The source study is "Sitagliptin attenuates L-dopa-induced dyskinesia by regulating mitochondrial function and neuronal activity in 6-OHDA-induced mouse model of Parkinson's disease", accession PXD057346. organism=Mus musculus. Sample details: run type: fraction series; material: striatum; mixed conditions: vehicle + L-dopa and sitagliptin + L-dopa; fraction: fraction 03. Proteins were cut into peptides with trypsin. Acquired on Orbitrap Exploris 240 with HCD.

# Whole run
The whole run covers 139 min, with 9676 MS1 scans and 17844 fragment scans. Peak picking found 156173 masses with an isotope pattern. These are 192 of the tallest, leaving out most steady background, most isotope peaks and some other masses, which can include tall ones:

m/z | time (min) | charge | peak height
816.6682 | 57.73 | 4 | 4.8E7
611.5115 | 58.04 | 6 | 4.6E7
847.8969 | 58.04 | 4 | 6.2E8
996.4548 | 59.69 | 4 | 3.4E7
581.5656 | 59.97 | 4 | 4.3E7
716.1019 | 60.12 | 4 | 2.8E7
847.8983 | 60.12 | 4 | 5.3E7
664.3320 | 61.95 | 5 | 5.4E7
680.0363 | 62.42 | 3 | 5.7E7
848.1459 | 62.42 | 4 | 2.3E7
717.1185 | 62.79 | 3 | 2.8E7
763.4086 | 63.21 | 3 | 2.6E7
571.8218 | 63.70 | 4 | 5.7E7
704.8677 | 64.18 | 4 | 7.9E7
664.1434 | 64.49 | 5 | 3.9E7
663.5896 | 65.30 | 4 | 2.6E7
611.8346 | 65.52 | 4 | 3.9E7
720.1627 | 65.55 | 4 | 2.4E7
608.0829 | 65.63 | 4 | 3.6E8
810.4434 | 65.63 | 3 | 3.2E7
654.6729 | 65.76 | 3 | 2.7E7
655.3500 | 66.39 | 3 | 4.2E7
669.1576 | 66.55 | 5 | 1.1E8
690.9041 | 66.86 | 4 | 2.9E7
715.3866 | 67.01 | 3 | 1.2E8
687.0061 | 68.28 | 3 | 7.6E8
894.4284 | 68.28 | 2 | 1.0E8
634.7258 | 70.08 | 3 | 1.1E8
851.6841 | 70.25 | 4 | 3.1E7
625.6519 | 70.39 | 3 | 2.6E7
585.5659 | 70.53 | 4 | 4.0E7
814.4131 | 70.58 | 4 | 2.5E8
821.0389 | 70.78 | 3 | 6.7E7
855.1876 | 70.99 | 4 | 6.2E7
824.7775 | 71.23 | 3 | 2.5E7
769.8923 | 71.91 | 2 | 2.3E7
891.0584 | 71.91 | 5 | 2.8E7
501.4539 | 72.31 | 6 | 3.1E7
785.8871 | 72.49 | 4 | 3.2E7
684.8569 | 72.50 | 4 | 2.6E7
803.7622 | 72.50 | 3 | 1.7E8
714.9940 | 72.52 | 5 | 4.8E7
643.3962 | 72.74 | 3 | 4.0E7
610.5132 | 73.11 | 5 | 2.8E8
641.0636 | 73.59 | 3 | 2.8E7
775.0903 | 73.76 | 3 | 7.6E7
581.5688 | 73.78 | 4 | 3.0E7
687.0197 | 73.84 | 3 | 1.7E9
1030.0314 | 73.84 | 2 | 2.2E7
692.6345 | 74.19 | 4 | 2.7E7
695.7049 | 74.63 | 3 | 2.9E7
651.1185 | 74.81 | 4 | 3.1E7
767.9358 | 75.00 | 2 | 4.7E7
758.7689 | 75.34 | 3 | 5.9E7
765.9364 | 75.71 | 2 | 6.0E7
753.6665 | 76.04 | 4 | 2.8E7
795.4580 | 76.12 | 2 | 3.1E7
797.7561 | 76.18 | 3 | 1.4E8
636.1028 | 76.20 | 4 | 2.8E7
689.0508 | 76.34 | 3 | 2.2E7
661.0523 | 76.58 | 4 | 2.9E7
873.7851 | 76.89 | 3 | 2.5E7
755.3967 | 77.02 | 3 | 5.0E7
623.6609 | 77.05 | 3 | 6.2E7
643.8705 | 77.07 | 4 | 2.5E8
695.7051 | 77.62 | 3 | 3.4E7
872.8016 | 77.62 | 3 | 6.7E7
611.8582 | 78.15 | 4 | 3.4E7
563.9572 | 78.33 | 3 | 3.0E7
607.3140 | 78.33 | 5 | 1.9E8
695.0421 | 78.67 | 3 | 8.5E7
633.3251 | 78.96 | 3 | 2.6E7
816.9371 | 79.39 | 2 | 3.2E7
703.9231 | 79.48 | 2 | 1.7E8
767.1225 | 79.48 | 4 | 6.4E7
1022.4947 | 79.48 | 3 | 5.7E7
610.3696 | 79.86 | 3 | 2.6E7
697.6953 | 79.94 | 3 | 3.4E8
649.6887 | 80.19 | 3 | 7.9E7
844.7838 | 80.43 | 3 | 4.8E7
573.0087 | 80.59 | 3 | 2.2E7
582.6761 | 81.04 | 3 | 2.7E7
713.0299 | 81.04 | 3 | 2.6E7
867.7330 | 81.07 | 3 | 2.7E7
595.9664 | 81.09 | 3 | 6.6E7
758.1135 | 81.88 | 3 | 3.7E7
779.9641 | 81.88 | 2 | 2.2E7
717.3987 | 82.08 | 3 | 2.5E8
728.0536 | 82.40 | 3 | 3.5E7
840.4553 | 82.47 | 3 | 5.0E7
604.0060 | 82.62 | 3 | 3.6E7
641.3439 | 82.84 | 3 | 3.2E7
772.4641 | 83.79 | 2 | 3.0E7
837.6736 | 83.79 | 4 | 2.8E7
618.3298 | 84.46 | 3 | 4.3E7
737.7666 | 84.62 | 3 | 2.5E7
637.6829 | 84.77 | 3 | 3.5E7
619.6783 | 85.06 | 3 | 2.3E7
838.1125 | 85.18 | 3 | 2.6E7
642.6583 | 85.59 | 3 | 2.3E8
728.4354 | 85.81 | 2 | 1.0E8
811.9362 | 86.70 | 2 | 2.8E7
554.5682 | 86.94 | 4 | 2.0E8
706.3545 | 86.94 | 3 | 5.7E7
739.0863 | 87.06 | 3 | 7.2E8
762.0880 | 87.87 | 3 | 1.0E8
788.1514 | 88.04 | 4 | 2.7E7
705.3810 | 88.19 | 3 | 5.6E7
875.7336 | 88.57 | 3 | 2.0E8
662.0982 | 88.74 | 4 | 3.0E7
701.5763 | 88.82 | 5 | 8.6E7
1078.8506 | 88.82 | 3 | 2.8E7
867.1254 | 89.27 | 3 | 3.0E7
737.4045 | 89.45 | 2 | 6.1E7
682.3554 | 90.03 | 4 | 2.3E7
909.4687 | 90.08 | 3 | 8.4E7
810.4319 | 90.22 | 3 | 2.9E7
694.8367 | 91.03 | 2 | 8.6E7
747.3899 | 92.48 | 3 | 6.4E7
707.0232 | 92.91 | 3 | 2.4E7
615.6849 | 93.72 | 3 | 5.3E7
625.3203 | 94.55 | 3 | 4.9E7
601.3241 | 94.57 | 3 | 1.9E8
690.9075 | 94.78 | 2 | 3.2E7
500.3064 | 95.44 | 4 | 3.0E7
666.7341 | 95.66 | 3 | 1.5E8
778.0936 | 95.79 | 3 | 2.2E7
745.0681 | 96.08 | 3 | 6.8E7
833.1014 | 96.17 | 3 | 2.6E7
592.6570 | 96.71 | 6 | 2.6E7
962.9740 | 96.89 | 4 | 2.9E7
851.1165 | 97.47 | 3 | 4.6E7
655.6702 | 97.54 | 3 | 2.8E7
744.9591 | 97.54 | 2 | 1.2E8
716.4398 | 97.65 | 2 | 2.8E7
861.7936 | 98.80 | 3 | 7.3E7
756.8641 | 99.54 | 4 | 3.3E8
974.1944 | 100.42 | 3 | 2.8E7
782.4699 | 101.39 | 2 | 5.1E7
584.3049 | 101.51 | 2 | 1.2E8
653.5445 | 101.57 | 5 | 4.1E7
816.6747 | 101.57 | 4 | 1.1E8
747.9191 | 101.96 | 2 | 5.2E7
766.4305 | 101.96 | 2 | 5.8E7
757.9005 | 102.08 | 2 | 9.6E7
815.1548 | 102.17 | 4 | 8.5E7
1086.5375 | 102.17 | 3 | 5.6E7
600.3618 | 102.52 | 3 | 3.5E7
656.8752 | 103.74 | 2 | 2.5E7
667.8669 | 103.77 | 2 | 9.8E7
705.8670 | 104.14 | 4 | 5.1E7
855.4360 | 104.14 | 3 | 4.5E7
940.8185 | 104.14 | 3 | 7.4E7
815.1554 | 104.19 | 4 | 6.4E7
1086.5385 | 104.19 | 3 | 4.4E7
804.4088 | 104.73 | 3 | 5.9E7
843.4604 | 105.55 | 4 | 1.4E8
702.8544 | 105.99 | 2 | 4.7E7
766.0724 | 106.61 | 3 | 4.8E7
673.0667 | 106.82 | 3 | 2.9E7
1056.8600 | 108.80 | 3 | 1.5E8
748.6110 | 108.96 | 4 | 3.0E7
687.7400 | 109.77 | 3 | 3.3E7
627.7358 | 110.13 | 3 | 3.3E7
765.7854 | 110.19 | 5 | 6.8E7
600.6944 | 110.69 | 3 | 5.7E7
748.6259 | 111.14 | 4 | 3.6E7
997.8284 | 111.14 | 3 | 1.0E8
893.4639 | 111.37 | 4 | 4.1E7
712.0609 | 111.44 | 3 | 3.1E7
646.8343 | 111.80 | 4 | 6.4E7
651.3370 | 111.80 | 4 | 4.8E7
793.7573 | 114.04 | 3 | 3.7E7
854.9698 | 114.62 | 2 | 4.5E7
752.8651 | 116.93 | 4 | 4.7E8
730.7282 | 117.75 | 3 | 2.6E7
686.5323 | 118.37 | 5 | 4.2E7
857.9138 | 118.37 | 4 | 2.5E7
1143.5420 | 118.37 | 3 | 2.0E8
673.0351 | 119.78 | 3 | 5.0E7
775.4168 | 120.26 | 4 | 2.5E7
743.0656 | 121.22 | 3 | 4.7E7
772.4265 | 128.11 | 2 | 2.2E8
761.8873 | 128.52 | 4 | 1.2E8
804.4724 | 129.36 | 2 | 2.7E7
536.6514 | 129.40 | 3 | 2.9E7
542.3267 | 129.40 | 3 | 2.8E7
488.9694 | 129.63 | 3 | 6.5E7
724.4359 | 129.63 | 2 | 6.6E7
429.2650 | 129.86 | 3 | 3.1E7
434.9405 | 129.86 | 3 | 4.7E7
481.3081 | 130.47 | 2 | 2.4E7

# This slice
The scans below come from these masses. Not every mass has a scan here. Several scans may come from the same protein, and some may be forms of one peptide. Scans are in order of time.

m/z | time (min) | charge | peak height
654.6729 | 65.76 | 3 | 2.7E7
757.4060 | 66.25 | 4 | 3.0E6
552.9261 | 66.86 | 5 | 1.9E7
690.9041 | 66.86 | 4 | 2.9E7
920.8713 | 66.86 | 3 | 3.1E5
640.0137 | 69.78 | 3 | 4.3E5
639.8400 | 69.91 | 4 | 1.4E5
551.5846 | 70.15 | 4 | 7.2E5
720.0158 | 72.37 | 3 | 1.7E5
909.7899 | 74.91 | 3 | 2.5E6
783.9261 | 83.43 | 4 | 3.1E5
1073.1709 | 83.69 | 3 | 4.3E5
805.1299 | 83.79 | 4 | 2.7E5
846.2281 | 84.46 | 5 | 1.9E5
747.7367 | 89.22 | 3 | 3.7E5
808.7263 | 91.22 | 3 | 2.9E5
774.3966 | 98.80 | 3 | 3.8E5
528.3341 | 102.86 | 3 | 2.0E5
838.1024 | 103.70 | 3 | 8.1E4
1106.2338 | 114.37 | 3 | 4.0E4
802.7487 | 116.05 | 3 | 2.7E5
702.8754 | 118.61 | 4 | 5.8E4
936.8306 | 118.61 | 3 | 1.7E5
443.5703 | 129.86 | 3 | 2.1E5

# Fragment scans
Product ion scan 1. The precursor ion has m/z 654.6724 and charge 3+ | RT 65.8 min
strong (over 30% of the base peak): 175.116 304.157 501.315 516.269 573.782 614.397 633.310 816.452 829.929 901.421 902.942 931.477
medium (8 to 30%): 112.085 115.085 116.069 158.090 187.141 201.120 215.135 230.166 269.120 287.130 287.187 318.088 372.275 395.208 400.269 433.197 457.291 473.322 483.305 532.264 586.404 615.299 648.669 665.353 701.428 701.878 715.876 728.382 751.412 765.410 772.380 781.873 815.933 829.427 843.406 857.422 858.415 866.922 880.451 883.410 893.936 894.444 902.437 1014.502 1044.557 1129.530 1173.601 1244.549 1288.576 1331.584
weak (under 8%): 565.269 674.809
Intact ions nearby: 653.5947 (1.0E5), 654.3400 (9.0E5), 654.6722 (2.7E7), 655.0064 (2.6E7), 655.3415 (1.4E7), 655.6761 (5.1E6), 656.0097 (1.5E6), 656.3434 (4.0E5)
Sequence: [+229.1629]-GLTLSDDLERTVEER (confidence 99%)
Source protein: Eukaryotic translation initiation factor 5 (Eif5, P59325)
What each peak is: y1 175.12; y2 304.16; y3 433.20; y4 532.26; y5 633.31; y6 2+ 395.21; y8 2+ 516.27; y9 2+ 573.78; y11 2+ 674.81; y13 2+ 781.87; b1 287.19; b2 400.27; b3 501.32; b4 614.40; b5 701.43; b6 816.45; b7 931.48; b8 1044.56; b9 1173.60; b10 2+ 665.35; b11 2+ 715.88; b12 2+ 765.41; b13 2+ 829.93; b14 2+ 894.44; y1-NH3 158.09; y2-NH3 287.13; y5-H2O 615.30; y6-NH3 772.38; y7-NH3 901.42; y8-NH3 1014.50; y9-NH3 1129.53; y9-NH3 2+ 565.27; y10-NH3 1244.55; y11-NH3 1331.58; b3-H2O 483.31; a2 372.28; a3 473.32; a4 586.40; parent-H2O 3+ 648.67; internal LT-CO 187.14; internal LS 201.12; internal LT 215.14; internal SDD 318.09; imm(R-NH3) 112.09; cleaved tag 230.17

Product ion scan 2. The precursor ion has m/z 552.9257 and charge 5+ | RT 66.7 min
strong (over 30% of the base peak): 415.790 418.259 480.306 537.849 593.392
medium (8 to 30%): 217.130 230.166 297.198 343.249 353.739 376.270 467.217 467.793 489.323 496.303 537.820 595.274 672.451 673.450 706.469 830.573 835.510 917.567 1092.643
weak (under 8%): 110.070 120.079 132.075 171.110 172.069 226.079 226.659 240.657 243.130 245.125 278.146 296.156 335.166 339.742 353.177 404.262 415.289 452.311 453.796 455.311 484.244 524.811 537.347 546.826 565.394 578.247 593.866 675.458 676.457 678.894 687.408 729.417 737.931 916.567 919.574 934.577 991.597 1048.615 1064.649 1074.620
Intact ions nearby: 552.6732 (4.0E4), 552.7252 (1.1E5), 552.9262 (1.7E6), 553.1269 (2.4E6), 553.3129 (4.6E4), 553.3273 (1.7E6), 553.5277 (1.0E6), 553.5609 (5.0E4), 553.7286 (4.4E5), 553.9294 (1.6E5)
Sequence: [+229.1629]-LHIIEVGTPPTGNQPFPK[+229.1629]K[+229.1629] (confidence 99%)
Source protein: Clathrin heavy chain 1 (Cltc, Q68FD5)
What each peak is: y1 376.27; y3 830.57; y3 2+ 415.79; y4 2+ 489.32; y5 2+ 537.85; y8 2+ 687.41; y9 2+ 737.93; b1 343.25; b2 480.31; b2 2+ 240.66; b3 593.39; b3 2+ 297.20; b4 706.47; b4 2+ 353.74; b5 835.51; b5 2+ 418.26; b6 934.58; b6 2+ 467.79; b7 991.60; b7 2+ 496.30; b8 1092.64; b8 2+ 546.83; y8-NH3 2+ 678.89; y9-NH3 2+ 729.42; b6-H2O 916.57; b8-H2O 2+ 537.82; a2 452.31; a3 565.39; a8 1064.65; internal GN 172.07; internal PF-CO 217.13; internal IE 243.13; internal PF 245.13; internal TPP-H2O 278.15; internal TPP 296.16; internal GTPP 353.18; internal PK[+229.1629] 455.31; internal PPTGN 467.22; internal PPTGNQ 595.27; imm(H) 110.07; imm(F) 120.08; cleaved tag 230.17

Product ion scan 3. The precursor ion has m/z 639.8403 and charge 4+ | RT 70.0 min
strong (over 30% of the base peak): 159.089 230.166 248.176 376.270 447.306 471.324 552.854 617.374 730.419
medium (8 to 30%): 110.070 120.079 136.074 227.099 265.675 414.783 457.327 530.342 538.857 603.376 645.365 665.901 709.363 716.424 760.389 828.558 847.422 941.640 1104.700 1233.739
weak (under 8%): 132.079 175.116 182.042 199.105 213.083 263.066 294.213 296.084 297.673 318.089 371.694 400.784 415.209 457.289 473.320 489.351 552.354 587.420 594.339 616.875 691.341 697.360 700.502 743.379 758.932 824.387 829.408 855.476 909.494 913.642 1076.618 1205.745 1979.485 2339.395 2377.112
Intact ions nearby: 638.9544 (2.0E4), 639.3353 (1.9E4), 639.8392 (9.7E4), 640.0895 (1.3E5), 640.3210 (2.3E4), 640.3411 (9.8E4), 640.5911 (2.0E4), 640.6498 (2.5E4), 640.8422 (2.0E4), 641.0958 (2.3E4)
Sequence: [+229.1629]-K[+229.1629]LQLYEPEWSDDM[+15.9949]AK[+229.1629] (confidence 99%)
Source protein: Neuron navigator 1 (Nav1, Q8CH77)
What each peak is: y1 376.27; y2 447.31; y3 594.34; y3 2+ 297.67; y4 709.36; y5 824.39; b1 587.42; b1 2+ 294.21; b2 700.50; b3 828.56; b3 2+ 414.78; b4 941.64; b4 2+ 471.32; b5 1104.70; b5 2+ 552.85; b6 1233.74; b6 2+ 617.37; b7 2+ 665.90; b8 2+ 730.42; y3-CH4SO 530.34; y3-CH4SO 2+ 265.68; y4-CH4SO 645.37; y5-CH4SO 760.39; y6-CH4SO 847.42; a4 913.64; a6 1205.75; internal EP-CO 199.11; internal EP 227.10; internal DM[+15.9949] 263.07; internal SDD 318.09; imm(Y) 136.07; imm(W) 159.09; cleaved tag 230.17

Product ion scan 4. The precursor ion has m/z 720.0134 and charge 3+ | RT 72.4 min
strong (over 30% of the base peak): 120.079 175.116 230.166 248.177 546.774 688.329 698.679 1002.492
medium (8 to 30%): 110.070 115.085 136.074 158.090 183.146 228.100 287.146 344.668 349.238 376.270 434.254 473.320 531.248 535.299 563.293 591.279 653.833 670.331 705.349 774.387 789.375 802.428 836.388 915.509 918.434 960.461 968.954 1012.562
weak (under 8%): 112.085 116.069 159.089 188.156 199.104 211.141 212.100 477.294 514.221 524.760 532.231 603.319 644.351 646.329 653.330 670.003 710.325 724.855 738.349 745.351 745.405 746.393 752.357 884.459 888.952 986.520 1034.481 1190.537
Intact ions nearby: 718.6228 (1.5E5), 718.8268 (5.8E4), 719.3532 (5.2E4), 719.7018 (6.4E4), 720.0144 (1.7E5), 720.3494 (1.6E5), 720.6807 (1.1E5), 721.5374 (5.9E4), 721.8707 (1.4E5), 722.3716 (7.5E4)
Sequence: [+229.1629]-FGEM[+15.9949]QLDFRTPPGFDR (confidence 99%)
Source protein: Dolichyl-diphosphooligosaccharide--protein glycosyltransferase subunit STT3B (Stt3b, Q3TDQ1)
What each peak is: y1 175.12; y5 591.28; y6 688.33; y6 2+ 344.67; y7 789.38; y9 2+ 546.77; y12 2+ 724.86; b2 434.25; b3 563.29; b4 710.33; y1-NH3 158.09; y10-NH3 1190.54; b4-CH4SO 646.33; b5-CH4SO 774.39; b7-CH4SO 1002.49; a1 349.24; a3 535.30; parent-CH4SO 3+ 698.68; internal TP 199.10; internal PPGFD 514.22; imm(R-NH3) 112.09; imm(F) 120.08; cleaved tag 230.17

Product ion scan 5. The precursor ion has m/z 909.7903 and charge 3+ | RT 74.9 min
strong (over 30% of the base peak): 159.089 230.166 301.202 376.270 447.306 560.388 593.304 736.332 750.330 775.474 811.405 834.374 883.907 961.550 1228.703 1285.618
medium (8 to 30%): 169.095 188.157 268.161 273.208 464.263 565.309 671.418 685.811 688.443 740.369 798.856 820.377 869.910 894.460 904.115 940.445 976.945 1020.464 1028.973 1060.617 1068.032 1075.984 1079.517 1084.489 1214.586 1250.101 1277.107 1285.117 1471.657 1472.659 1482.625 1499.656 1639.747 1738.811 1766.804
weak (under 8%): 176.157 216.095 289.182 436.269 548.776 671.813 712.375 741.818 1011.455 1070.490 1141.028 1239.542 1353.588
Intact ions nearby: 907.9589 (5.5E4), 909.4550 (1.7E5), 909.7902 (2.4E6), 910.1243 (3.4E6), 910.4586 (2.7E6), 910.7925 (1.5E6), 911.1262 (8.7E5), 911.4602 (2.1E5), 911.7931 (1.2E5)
Sequence: [+229.1629]-AYEFAERC[+57.0215]NEPAVWSQLAK[+229.1629] (confidence 99%)
Source protein: Clathrin heavy chain 1 (Cltc, Q68FD5)
What each peak is: y1 376.27; y2 447.31; y3 560.39; y4 688.44; y5 775.47; y6 961.55; y7 1060.62; y9 1228.70; y13 2+ 894.46; y16 2+ 1068.03; b1 301.20; b2 464.26; b3 593.30; b4 740.37; b5 811.41; b6 940.45; b7 2+ 548.78; b9 2+ 685.81; b10 1499.66; b10 2+ 750.33; b11 2+ 798.86; b12 2+ 834.37; b13 1766.80; b13 2+ 883.91; b14 2+ 976.95; b15 2+ 1020.46; b16 2+ 1084.49; b17 2+ 1141.03; y4-NH3 671.42; b7-NH3 1079.52; b8-NH3 1239.54; b9-NH3 1353.59; b10-NH3 1482.63; b10-NH3 2+ 741.82; b15-H2O 2+ 1011.46; b16-NH3 2+ 1075.98; a1 273.21; a2 436.27; a3 565.31; a4 712.38; a10 1471.66; a13 1738.81; parent-NH3 3+ 904.12; internal PA 169.10; internal SQ 216.10; internal PAV 268.16; imm(W) 159.09; cleaved tag 230.17; a10 iso1 1472.66

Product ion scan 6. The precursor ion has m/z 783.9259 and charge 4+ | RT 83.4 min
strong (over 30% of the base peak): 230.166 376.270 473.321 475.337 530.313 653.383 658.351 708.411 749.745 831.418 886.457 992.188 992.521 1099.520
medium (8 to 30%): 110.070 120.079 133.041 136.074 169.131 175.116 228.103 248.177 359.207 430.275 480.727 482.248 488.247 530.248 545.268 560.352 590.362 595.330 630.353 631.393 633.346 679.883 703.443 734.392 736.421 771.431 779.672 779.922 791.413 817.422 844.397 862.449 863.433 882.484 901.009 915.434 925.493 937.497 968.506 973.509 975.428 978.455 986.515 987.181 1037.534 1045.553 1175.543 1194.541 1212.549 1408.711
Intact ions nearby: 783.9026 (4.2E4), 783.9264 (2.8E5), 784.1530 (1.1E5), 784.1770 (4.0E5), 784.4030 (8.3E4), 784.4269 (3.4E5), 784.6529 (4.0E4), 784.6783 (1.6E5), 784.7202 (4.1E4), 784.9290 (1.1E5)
Sequence: [+229.1629]-EEGIIDSSDK[+229.1629]EIVAEAERLDVK[+229.1629] (confidence 99%)
Source protein: Eukaryotic translation initiation factor 5 (Eif5, P59325)
What each peak is: y1 376.27; y2 475.34; y3 590.36; y4 703.44; y5 2+ 430.28; y7 2+ 530.31; y9 2+ 630.35; y10 2+ 679.88; y11 2+ 736.42; y13 3+ 653.38; y16 3+ 749.75; y20 3+ 882.48; y21 3+ 925.49; b1 359.21; b2 488.25; b3 545.27; b4 658.35; b5 771.43; b6 886.46; b9 1175.54; b11 2+ 831.42; b13 2+ 937.50; b15 2+ 1037.53; parent-NH3 4+ 779.67; cleaved tag 230.17; parent-NH3 4+ iso1 779.92
Probably mixed in: [+229.1629]-AGFQTEDFSLYAC[+57.0215]ASPK[+229.1629] (3+), giving y2 473.32; y3 560.35; b4 633.35; b5 734.39; y5 791.41; y6 862.45; b6 863.43; b7 978.46; b9 1212.55

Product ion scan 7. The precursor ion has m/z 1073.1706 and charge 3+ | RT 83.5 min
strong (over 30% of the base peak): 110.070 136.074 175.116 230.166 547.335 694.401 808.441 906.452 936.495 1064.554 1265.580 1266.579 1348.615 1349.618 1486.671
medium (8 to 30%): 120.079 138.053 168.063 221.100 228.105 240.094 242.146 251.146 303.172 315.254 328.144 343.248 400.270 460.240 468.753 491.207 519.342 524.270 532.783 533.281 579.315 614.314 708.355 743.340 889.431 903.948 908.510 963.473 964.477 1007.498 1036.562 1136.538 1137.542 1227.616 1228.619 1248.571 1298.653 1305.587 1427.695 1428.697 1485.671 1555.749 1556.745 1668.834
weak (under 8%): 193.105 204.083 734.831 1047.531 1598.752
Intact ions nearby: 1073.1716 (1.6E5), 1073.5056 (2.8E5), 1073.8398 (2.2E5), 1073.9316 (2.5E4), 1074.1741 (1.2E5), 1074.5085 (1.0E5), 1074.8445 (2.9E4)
Sequence: [+229.1629]-IGFFNQQYAEQLHM[+15.9949]EETPTEYLQR (confidence 99%)
Source protein: ATP-binding cassette sub-family F member 1 (Abcf1, Q6P542)
What each peak is: y1 175.12; y2 303.17; y4 579.32; y5 708.36; y7 906.45; y8 1007.50; y9 1136.54; y10 1265.58; b1 343.25; b2 400.27; b3 547.34; b4 694.40; b5 808.44; b6 936.50; b7 1064.55; b8 1227.62; b9 1298.65; b10 1427.70; b11 1555.75; b12 1668.83; y7-NH3 889.43; y11-CH4SO 1348.62; y12-CH4SO 1485.67; y13-CH4SO 1598.75; b7-NH3 1047.53; a1 315.25; a3 519.34; a6 908.51; a7 1036.56; internal QL 242.15; internal LH 251.15; internal ETP 328.14; internal PTEY 491.21; imm(H) 110.07; imm(F) 120.08; imm(Y) 136.07; cleaved tag 230.17; y9 iso1 1137.54; b8 iso1 1228.62; y10 iso1 1266.58; y11-CH4SO iso1 1349.62; b10 iso1 1428.70; y12-CH4SO iso1 1486.67; b11 iso1 1556.75

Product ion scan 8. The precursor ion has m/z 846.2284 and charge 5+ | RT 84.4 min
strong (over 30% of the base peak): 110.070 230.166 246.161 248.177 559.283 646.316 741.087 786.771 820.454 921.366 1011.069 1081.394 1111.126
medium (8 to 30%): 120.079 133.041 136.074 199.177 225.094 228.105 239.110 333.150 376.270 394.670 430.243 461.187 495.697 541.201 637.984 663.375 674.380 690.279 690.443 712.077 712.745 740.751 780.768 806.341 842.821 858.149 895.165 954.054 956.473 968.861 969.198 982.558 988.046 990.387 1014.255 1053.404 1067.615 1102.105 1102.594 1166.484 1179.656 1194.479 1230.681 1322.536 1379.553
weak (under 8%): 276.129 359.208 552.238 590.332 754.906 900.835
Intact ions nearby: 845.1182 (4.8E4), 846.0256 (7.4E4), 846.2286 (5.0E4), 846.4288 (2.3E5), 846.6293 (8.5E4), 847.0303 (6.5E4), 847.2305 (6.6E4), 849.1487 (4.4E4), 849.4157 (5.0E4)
Sequence: none found

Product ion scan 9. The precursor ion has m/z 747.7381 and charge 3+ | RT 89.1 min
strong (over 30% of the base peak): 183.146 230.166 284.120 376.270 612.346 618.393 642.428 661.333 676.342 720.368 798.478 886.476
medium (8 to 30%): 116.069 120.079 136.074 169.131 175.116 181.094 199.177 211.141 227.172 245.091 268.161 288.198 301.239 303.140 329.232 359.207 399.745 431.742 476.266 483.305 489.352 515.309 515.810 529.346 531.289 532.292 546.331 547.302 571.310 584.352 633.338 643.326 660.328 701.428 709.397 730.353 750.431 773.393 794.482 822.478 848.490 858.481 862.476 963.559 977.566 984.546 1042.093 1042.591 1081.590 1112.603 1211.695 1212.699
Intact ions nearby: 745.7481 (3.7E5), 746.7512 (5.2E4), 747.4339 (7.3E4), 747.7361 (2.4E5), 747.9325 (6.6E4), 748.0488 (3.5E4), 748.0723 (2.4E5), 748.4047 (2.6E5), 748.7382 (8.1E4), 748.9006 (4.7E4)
Sequence: [+229.1629]-VM[+15.9949]AEPIPLPADPM[+15.9949]ELK[+229.1629] (confidence 99%)
Source protein: Surfeit locus protein 1 (Surf1, P09925)
What each peak is: y1 376.27; y2 489.35; y3 618.39; y5 862.48; y5 2+ 431.74; b1 329.23; b2 476.27; b3 547.30; b4 676.34; b5 773.39; b6 886.48; y4-CH4SO 701.43; y5-CH4SO 798.48; y5-CH4SO 2+ 399.75; y7-CH4SO 984.55; y8-CH4SO 1081.59; b3-CH4SO 483.31; b4-CH4SO 612.35; b5-CH4SO 709.40; b6-CH4SO 822.48; a1 301.24; a6 858.48; internal PAD 284.12; cleaved tag 230.17

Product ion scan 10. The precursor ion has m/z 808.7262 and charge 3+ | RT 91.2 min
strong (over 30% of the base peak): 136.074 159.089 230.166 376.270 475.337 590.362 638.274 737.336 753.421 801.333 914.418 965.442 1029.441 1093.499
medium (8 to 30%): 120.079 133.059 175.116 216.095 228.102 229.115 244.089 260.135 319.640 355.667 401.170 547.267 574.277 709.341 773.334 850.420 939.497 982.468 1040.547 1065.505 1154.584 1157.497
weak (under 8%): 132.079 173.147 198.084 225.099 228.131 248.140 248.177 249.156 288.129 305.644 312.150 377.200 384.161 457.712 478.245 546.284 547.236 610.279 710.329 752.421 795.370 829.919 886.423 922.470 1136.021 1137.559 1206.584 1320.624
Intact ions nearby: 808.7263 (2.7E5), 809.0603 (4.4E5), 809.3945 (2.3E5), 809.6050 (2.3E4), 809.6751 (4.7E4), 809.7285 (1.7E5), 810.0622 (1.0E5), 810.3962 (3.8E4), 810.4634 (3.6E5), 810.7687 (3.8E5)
Sequence: [+229.1629]-M[+15.9949]TC[+57.0215]YIDQLNTWYDVK[+229.1629] (confidence 99%)
Source protein: WASH complex subunit 5 (Washc5, Q8C2E7)
What each peak is: y1 376.27; y2 475.34; y3 590.36; y4 753.42; y5 939.50; y6 1040.55; y7 1154.58; b1 377.20; b2 478.25; b3 638.27; b4 801.33; b5 914.42; b6 1029.44; b7 1157.50; y5-NH3 922.47; y7-NH3 1137.56; y13-NH3 2+ 965.44; b3-CH4SO 574.28; b4-CH4SO 737.34; b5-CH4SO 850.42; b7-CH4SO 1093.50; b8-CH4SO 1206.58; b9-CH4SO 1320.62; a3 610.28; a4 773.33; a5 886.42; internal NT-H2O 198.08; internal NT 216.10; internal LN 228.13; internal ID 229.12; internal DQ 244.09; internal TW-CO 260.14; internal TW 288.13; imm(Y) 136.07; imm(W) 159.09; cleaved tag 230.17

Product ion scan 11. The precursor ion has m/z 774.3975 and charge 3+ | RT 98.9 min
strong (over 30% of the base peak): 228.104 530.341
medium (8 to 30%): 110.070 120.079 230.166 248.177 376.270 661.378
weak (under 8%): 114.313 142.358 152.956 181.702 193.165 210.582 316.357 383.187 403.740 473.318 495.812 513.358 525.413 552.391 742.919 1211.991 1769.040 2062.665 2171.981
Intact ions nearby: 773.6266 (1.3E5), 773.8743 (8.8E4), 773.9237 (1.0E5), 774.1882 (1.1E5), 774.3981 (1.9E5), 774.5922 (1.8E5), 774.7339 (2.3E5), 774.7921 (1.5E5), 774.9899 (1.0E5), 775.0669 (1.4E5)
Sequence: none found

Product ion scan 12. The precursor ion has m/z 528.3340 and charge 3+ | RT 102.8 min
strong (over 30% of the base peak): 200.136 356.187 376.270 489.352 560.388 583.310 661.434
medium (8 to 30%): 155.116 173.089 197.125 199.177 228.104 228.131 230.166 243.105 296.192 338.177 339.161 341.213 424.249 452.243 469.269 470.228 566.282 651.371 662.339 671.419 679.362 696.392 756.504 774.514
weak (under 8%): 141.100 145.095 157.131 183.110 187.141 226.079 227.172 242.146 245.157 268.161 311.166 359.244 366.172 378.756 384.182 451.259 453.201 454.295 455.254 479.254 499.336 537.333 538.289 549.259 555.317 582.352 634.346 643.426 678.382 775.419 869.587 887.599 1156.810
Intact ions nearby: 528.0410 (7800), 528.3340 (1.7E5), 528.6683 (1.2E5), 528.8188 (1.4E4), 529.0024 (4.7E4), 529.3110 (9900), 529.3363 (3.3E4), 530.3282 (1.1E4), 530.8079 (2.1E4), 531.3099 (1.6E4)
Sequence: NLQNLLILTAIK[+229.1629] (confidence 99%)
Source protein: Clathrin heavy chain 1 (Cltc, Q68FD5)
What each peak is: y1 376.27; y2 489.35; y3 560.39; y4 661.43; y5 774.51; y6 887.60; b2 228.13; b3 356.19; b4 470.23; b5 583.31; b6 696.39; y1-NH3 359.24; y4-H2O 643.43; y5-H2O 756.50; y5-H2O 2+ 378.76; y6-H2O 869.59; b3-H2O 338.18; b3-NH3 339.16; b4-NH3 453.20; b5-NH3 566.28; b6-H2O 678.38; b6-NH3 679.36; a2 200.14; a5 555.32; internal TA-CO 145.10; internal TA 173.09; internal LL-CO 199.18; internal LL 227.17; internal LQ 242.15; internal QN 243.11; internal NLL 341.21; internal NLLI 454.30; internal LQNL 469.27; cleaved tag 230.17

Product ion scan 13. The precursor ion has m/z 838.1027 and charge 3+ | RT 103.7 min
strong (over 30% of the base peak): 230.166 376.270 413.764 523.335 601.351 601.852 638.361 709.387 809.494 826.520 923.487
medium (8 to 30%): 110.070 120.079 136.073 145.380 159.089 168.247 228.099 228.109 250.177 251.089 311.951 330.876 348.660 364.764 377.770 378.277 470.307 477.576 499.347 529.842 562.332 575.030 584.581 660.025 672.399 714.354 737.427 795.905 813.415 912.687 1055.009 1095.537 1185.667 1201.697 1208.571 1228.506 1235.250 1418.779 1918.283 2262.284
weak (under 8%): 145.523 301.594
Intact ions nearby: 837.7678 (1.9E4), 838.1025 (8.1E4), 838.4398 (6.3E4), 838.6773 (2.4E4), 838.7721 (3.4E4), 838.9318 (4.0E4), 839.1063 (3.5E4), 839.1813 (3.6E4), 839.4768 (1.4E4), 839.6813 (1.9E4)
Sequence: [+229.1629]-VMK[+229.1629]ELDENGDGEVDFK[+229.1629] (confidence 90%)
Source protein: Protein S100-A1 (S100a1, P56565)
What each peak is: y1 376.27; y2 523.34; y3 638.36; y4 737.43; y6 923.49; y8 1095.54; b8 2+ 709.39; imm(F) 120.08; cleaved tag 230.17

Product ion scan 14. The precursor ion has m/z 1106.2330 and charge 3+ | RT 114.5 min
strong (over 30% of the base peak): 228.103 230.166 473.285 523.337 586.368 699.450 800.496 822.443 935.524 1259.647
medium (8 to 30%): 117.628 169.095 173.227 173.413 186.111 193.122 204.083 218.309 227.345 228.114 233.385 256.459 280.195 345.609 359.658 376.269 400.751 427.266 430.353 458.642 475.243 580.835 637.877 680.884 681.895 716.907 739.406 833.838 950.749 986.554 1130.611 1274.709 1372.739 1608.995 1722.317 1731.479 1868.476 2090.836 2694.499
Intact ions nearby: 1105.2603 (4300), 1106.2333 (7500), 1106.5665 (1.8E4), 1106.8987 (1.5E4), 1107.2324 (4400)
Sequence: [+229.1629]-TAAIITADGSEIPASTLM[+15.9949]DTLLM[+15.9949]TDFK[+229.1629] (confidence 90%)
Source protein: Calcium uniporter regulatory subunit MCUb, mitochondrial (Mcub, Q810S1)
What each peak is: y1 376.27; y2 523.34; y4 739.41; b3 473.29; b4 586.37; b5 699.45; b6 800.50; b8 986.55; b10 1130.61; b11 1259.65; b12 1372.74; y5-CH4SO 822.44; y6-CH4SO 935.52; cleaved tag 230.17

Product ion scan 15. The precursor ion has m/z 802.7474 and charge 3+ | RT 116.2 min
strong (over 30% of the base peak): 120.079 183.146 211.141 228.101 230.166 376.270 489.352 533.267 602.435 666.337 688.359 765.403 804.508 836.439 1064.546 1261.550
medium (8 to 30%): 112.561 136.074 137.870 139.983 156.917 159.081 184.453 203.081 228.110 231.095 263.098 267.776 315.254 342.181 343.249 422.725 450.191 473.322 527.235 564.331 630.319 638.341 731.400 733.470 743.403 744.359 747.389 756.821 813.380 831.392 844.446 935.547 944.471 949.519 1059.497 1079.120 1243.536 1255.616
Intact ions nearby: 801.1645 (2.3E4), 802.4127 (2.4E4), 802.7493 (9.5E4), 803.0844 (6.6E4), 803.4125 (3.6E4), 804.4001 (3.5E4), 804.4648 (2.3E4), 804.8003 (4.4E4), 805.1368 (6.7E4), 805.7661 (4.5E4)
Sequence: [+229.1629]-DSTPNSLDSDPLMAMLLK[+229.1629] (confidence 99%)
Source protein: Neuron navigator 1 (Nav1, Q8CH77)
What each peak is: y1 376.27; y2 489.35; y3 602.44; y4 733.47; y5 804.51; y6 935.55; b3 533.27; b4 630.32; b5 744.36; b6 831.39; b7 944.47; b8 1059.50; b10 1261.55; b6-H2O 813.38; b10-H2O 1243.54; internal PLM 342.18; internal PNSLD 527.24; cleaved tag 230.17

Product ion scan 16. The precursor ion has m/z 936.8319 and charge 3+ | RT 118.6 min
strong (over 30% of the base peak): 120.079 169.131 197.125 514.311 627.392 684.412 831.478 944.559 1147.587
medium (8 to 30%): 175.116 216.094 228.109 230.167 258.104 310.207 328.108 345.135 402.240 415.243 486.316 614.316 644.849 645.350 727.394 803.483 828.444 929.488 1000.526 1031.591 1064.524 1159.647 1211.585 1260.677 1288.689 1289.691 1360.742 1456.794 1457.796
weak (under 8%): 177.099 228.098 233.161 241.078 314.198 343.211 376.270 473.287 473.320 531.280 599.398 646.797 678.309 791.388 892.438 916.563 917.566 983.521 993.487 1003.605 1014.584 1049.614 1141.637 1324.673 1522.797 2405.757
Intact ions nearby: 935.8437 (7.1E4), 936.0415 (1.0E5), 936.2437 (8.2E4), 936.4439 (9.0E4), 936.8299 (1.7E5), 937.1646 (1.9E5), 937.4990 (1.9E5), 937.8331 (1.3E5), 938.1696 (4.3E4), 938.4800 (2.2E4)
Sequence: [+229.1629]-GQVIGFISQEPVLFATTIM[+15.9949]ENIR (confidence 99%)
Source protein: Mitochondrial potassium channel ATP-binding subunit (Abcb8, Q9CXJ4)
What each peak is: y1 175.12; y3 402.24; y4 531.28; y5 678.31; y6 791.39; y7 892.44; y8 993.49; y9 1064.52; y10 1211.59; y11 1324.67; b2 415.24; b3 514.31; b4 627.39; b5 684.41; b6 831.48; b7 944.56; b8 1031.59; b9 1159.65; b10 1288.69; y5-CH4SO 614.32; y6-CH4SO 727.39; y7-CH4SO 828.44; y8-CH4SO 929.49; y9-CH4SO 1000.53; y10-CH4SO 1147.59; y11-CH4SO 1260.68; y13-CH4SO 1456.79; b9-H2O 1141.64; a3 486.32; a4 599.40; a6 803.48; a7 916.56; internal PV-CO 169.13; internal PV 197.13; internal SQ 216.09; internal QE 258.10; internal PVL 310.21; internal SQE 345.14; imm(F) 120.08; cleaved tag 230.17; a7 iso1 917.57; b10 iso1 1289.69; y13-CH4SO iso1 1457.80

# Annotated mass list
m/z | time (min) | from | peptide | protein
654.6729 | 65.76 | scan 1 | [+229.1629]-GLTLSDDLERTVEER | Eif5
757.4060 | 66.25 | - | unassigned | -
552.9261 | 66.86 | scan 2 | [+229.1629]-LHIIEVGTPPTGNQPFPK[+229.1629]K[+229.1629] | Cltc
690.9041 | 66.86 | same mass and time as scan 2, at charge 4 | [+229.1629]-LHIIEVGTPPTGNQPFPK[+229.1629]K[+229.1629] | Cltc
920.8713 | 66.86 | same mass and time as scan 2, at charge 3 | [+229.1629]-LHIIEVGTPPTGNQPFPK[+229.1629]K[+229.1629] | Cltc
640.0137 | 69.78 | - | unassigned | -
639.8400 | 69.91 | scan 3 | [+229.1629]-K[+229.1629]LQLYEPEWSDDM[+15.9949]AK[+229.1629] | Nav1
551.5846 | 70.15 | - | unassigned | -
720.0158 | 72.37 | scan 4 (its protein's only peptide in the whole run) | [+229.1629]-FGEM[+15.9949]QLDFRTPPGFDR | Stt3b (rests on one peptide)
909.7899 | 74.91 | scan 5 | [+229.1629]-AYEFAERC[+57.0215]NEPAVWSQLAK[+229.1629] | Cltc
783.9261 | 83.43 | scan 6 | [+229.1629]-EEGIIDSSDK[+229.1629]EIVAEAERLDVK[+229.1629] | Eif5
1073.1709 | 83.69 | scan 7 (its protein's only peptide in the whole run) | [+229.1629]-IGFFNQQYAEQLHM[+15.9949]EETPTEYLQR | Abcf1 (rests on one peptide)
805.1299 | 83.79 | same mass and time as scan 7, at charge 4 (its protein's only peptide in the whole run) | [+229.1629]-IGFFNQQYAEQLHM[+15.9949]EETPTEYLQR | Abcf1 (rests on one peptide)
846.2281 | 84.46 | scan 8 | unassigned | -
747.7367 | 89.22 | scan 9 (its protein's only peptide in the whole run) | [+229.1629]-VM[+15.9949]AEPIPLPADPM[+15.9949]ELK[+229.1629] | Surf1 (rests on one peptide)
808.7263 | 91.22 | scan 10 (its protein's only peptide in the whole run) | [+229.1629]-M[+15.9949]TC[+57.0215]YIDQLNTWYDVK[+229.1629] | Washc5 (rests on one peptide)
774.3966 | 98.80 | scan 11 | unassigned | -
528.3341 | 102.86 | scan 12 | NLQNLLILTAIK[+229.1629] | Cltc
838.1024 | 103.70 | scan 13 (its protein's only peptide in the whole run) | [+229.1629]-VMK[+229.1629]ELDENGDGEVDFK[+229.1629] | S100a1 (rests on one peptide)
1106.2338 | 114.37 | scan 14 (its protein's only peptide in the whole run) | [+229.1629]-TAAIITADGSEIPASTLM[+15.9949]DTLLM[+15.9949]TDFK[+229.1629] | Mcub (rests on one peptide)
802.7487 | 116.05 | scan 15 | [+229.1629]-DSTPNSLDSDPLMAMLLK[+229.1629] | Nav1
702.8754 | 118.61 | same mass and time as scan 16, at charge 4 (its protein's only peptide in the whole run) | [+229.1629]-GQVIGFISQEPVLFATTIM[+15.9949]ENIR | Abcb8 (rests on one peptide)
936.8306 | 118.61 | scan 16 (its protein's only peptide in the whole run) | [+229.1629]-GQVIGFISQEPVLFATTIM[+15.9949]ENIR | Abcb8 (rests on one peptide)
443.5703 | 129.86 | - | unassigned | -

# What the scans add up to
- Scans 1 and 6: 2 peptides of Eukaryotic translation initiation factor 5 (Eif5, P59325). These scans cover residues 223-237 and 250-271 of its 429 residues.
- Scans 2, 5 and 12: 3 peptides of Clathrin heavy chain 1 (Cltc, Q68FD5). These scans cover residues 228-246, 1023-1034 and 1095-1113 of its 1675 residues.
- Scans 3 and 15: 2 peptides of Neuron navigator 1 (Nav1, Q8CH77). These scans cover residues 106-120 and 1833-1850 of its 1875 residues.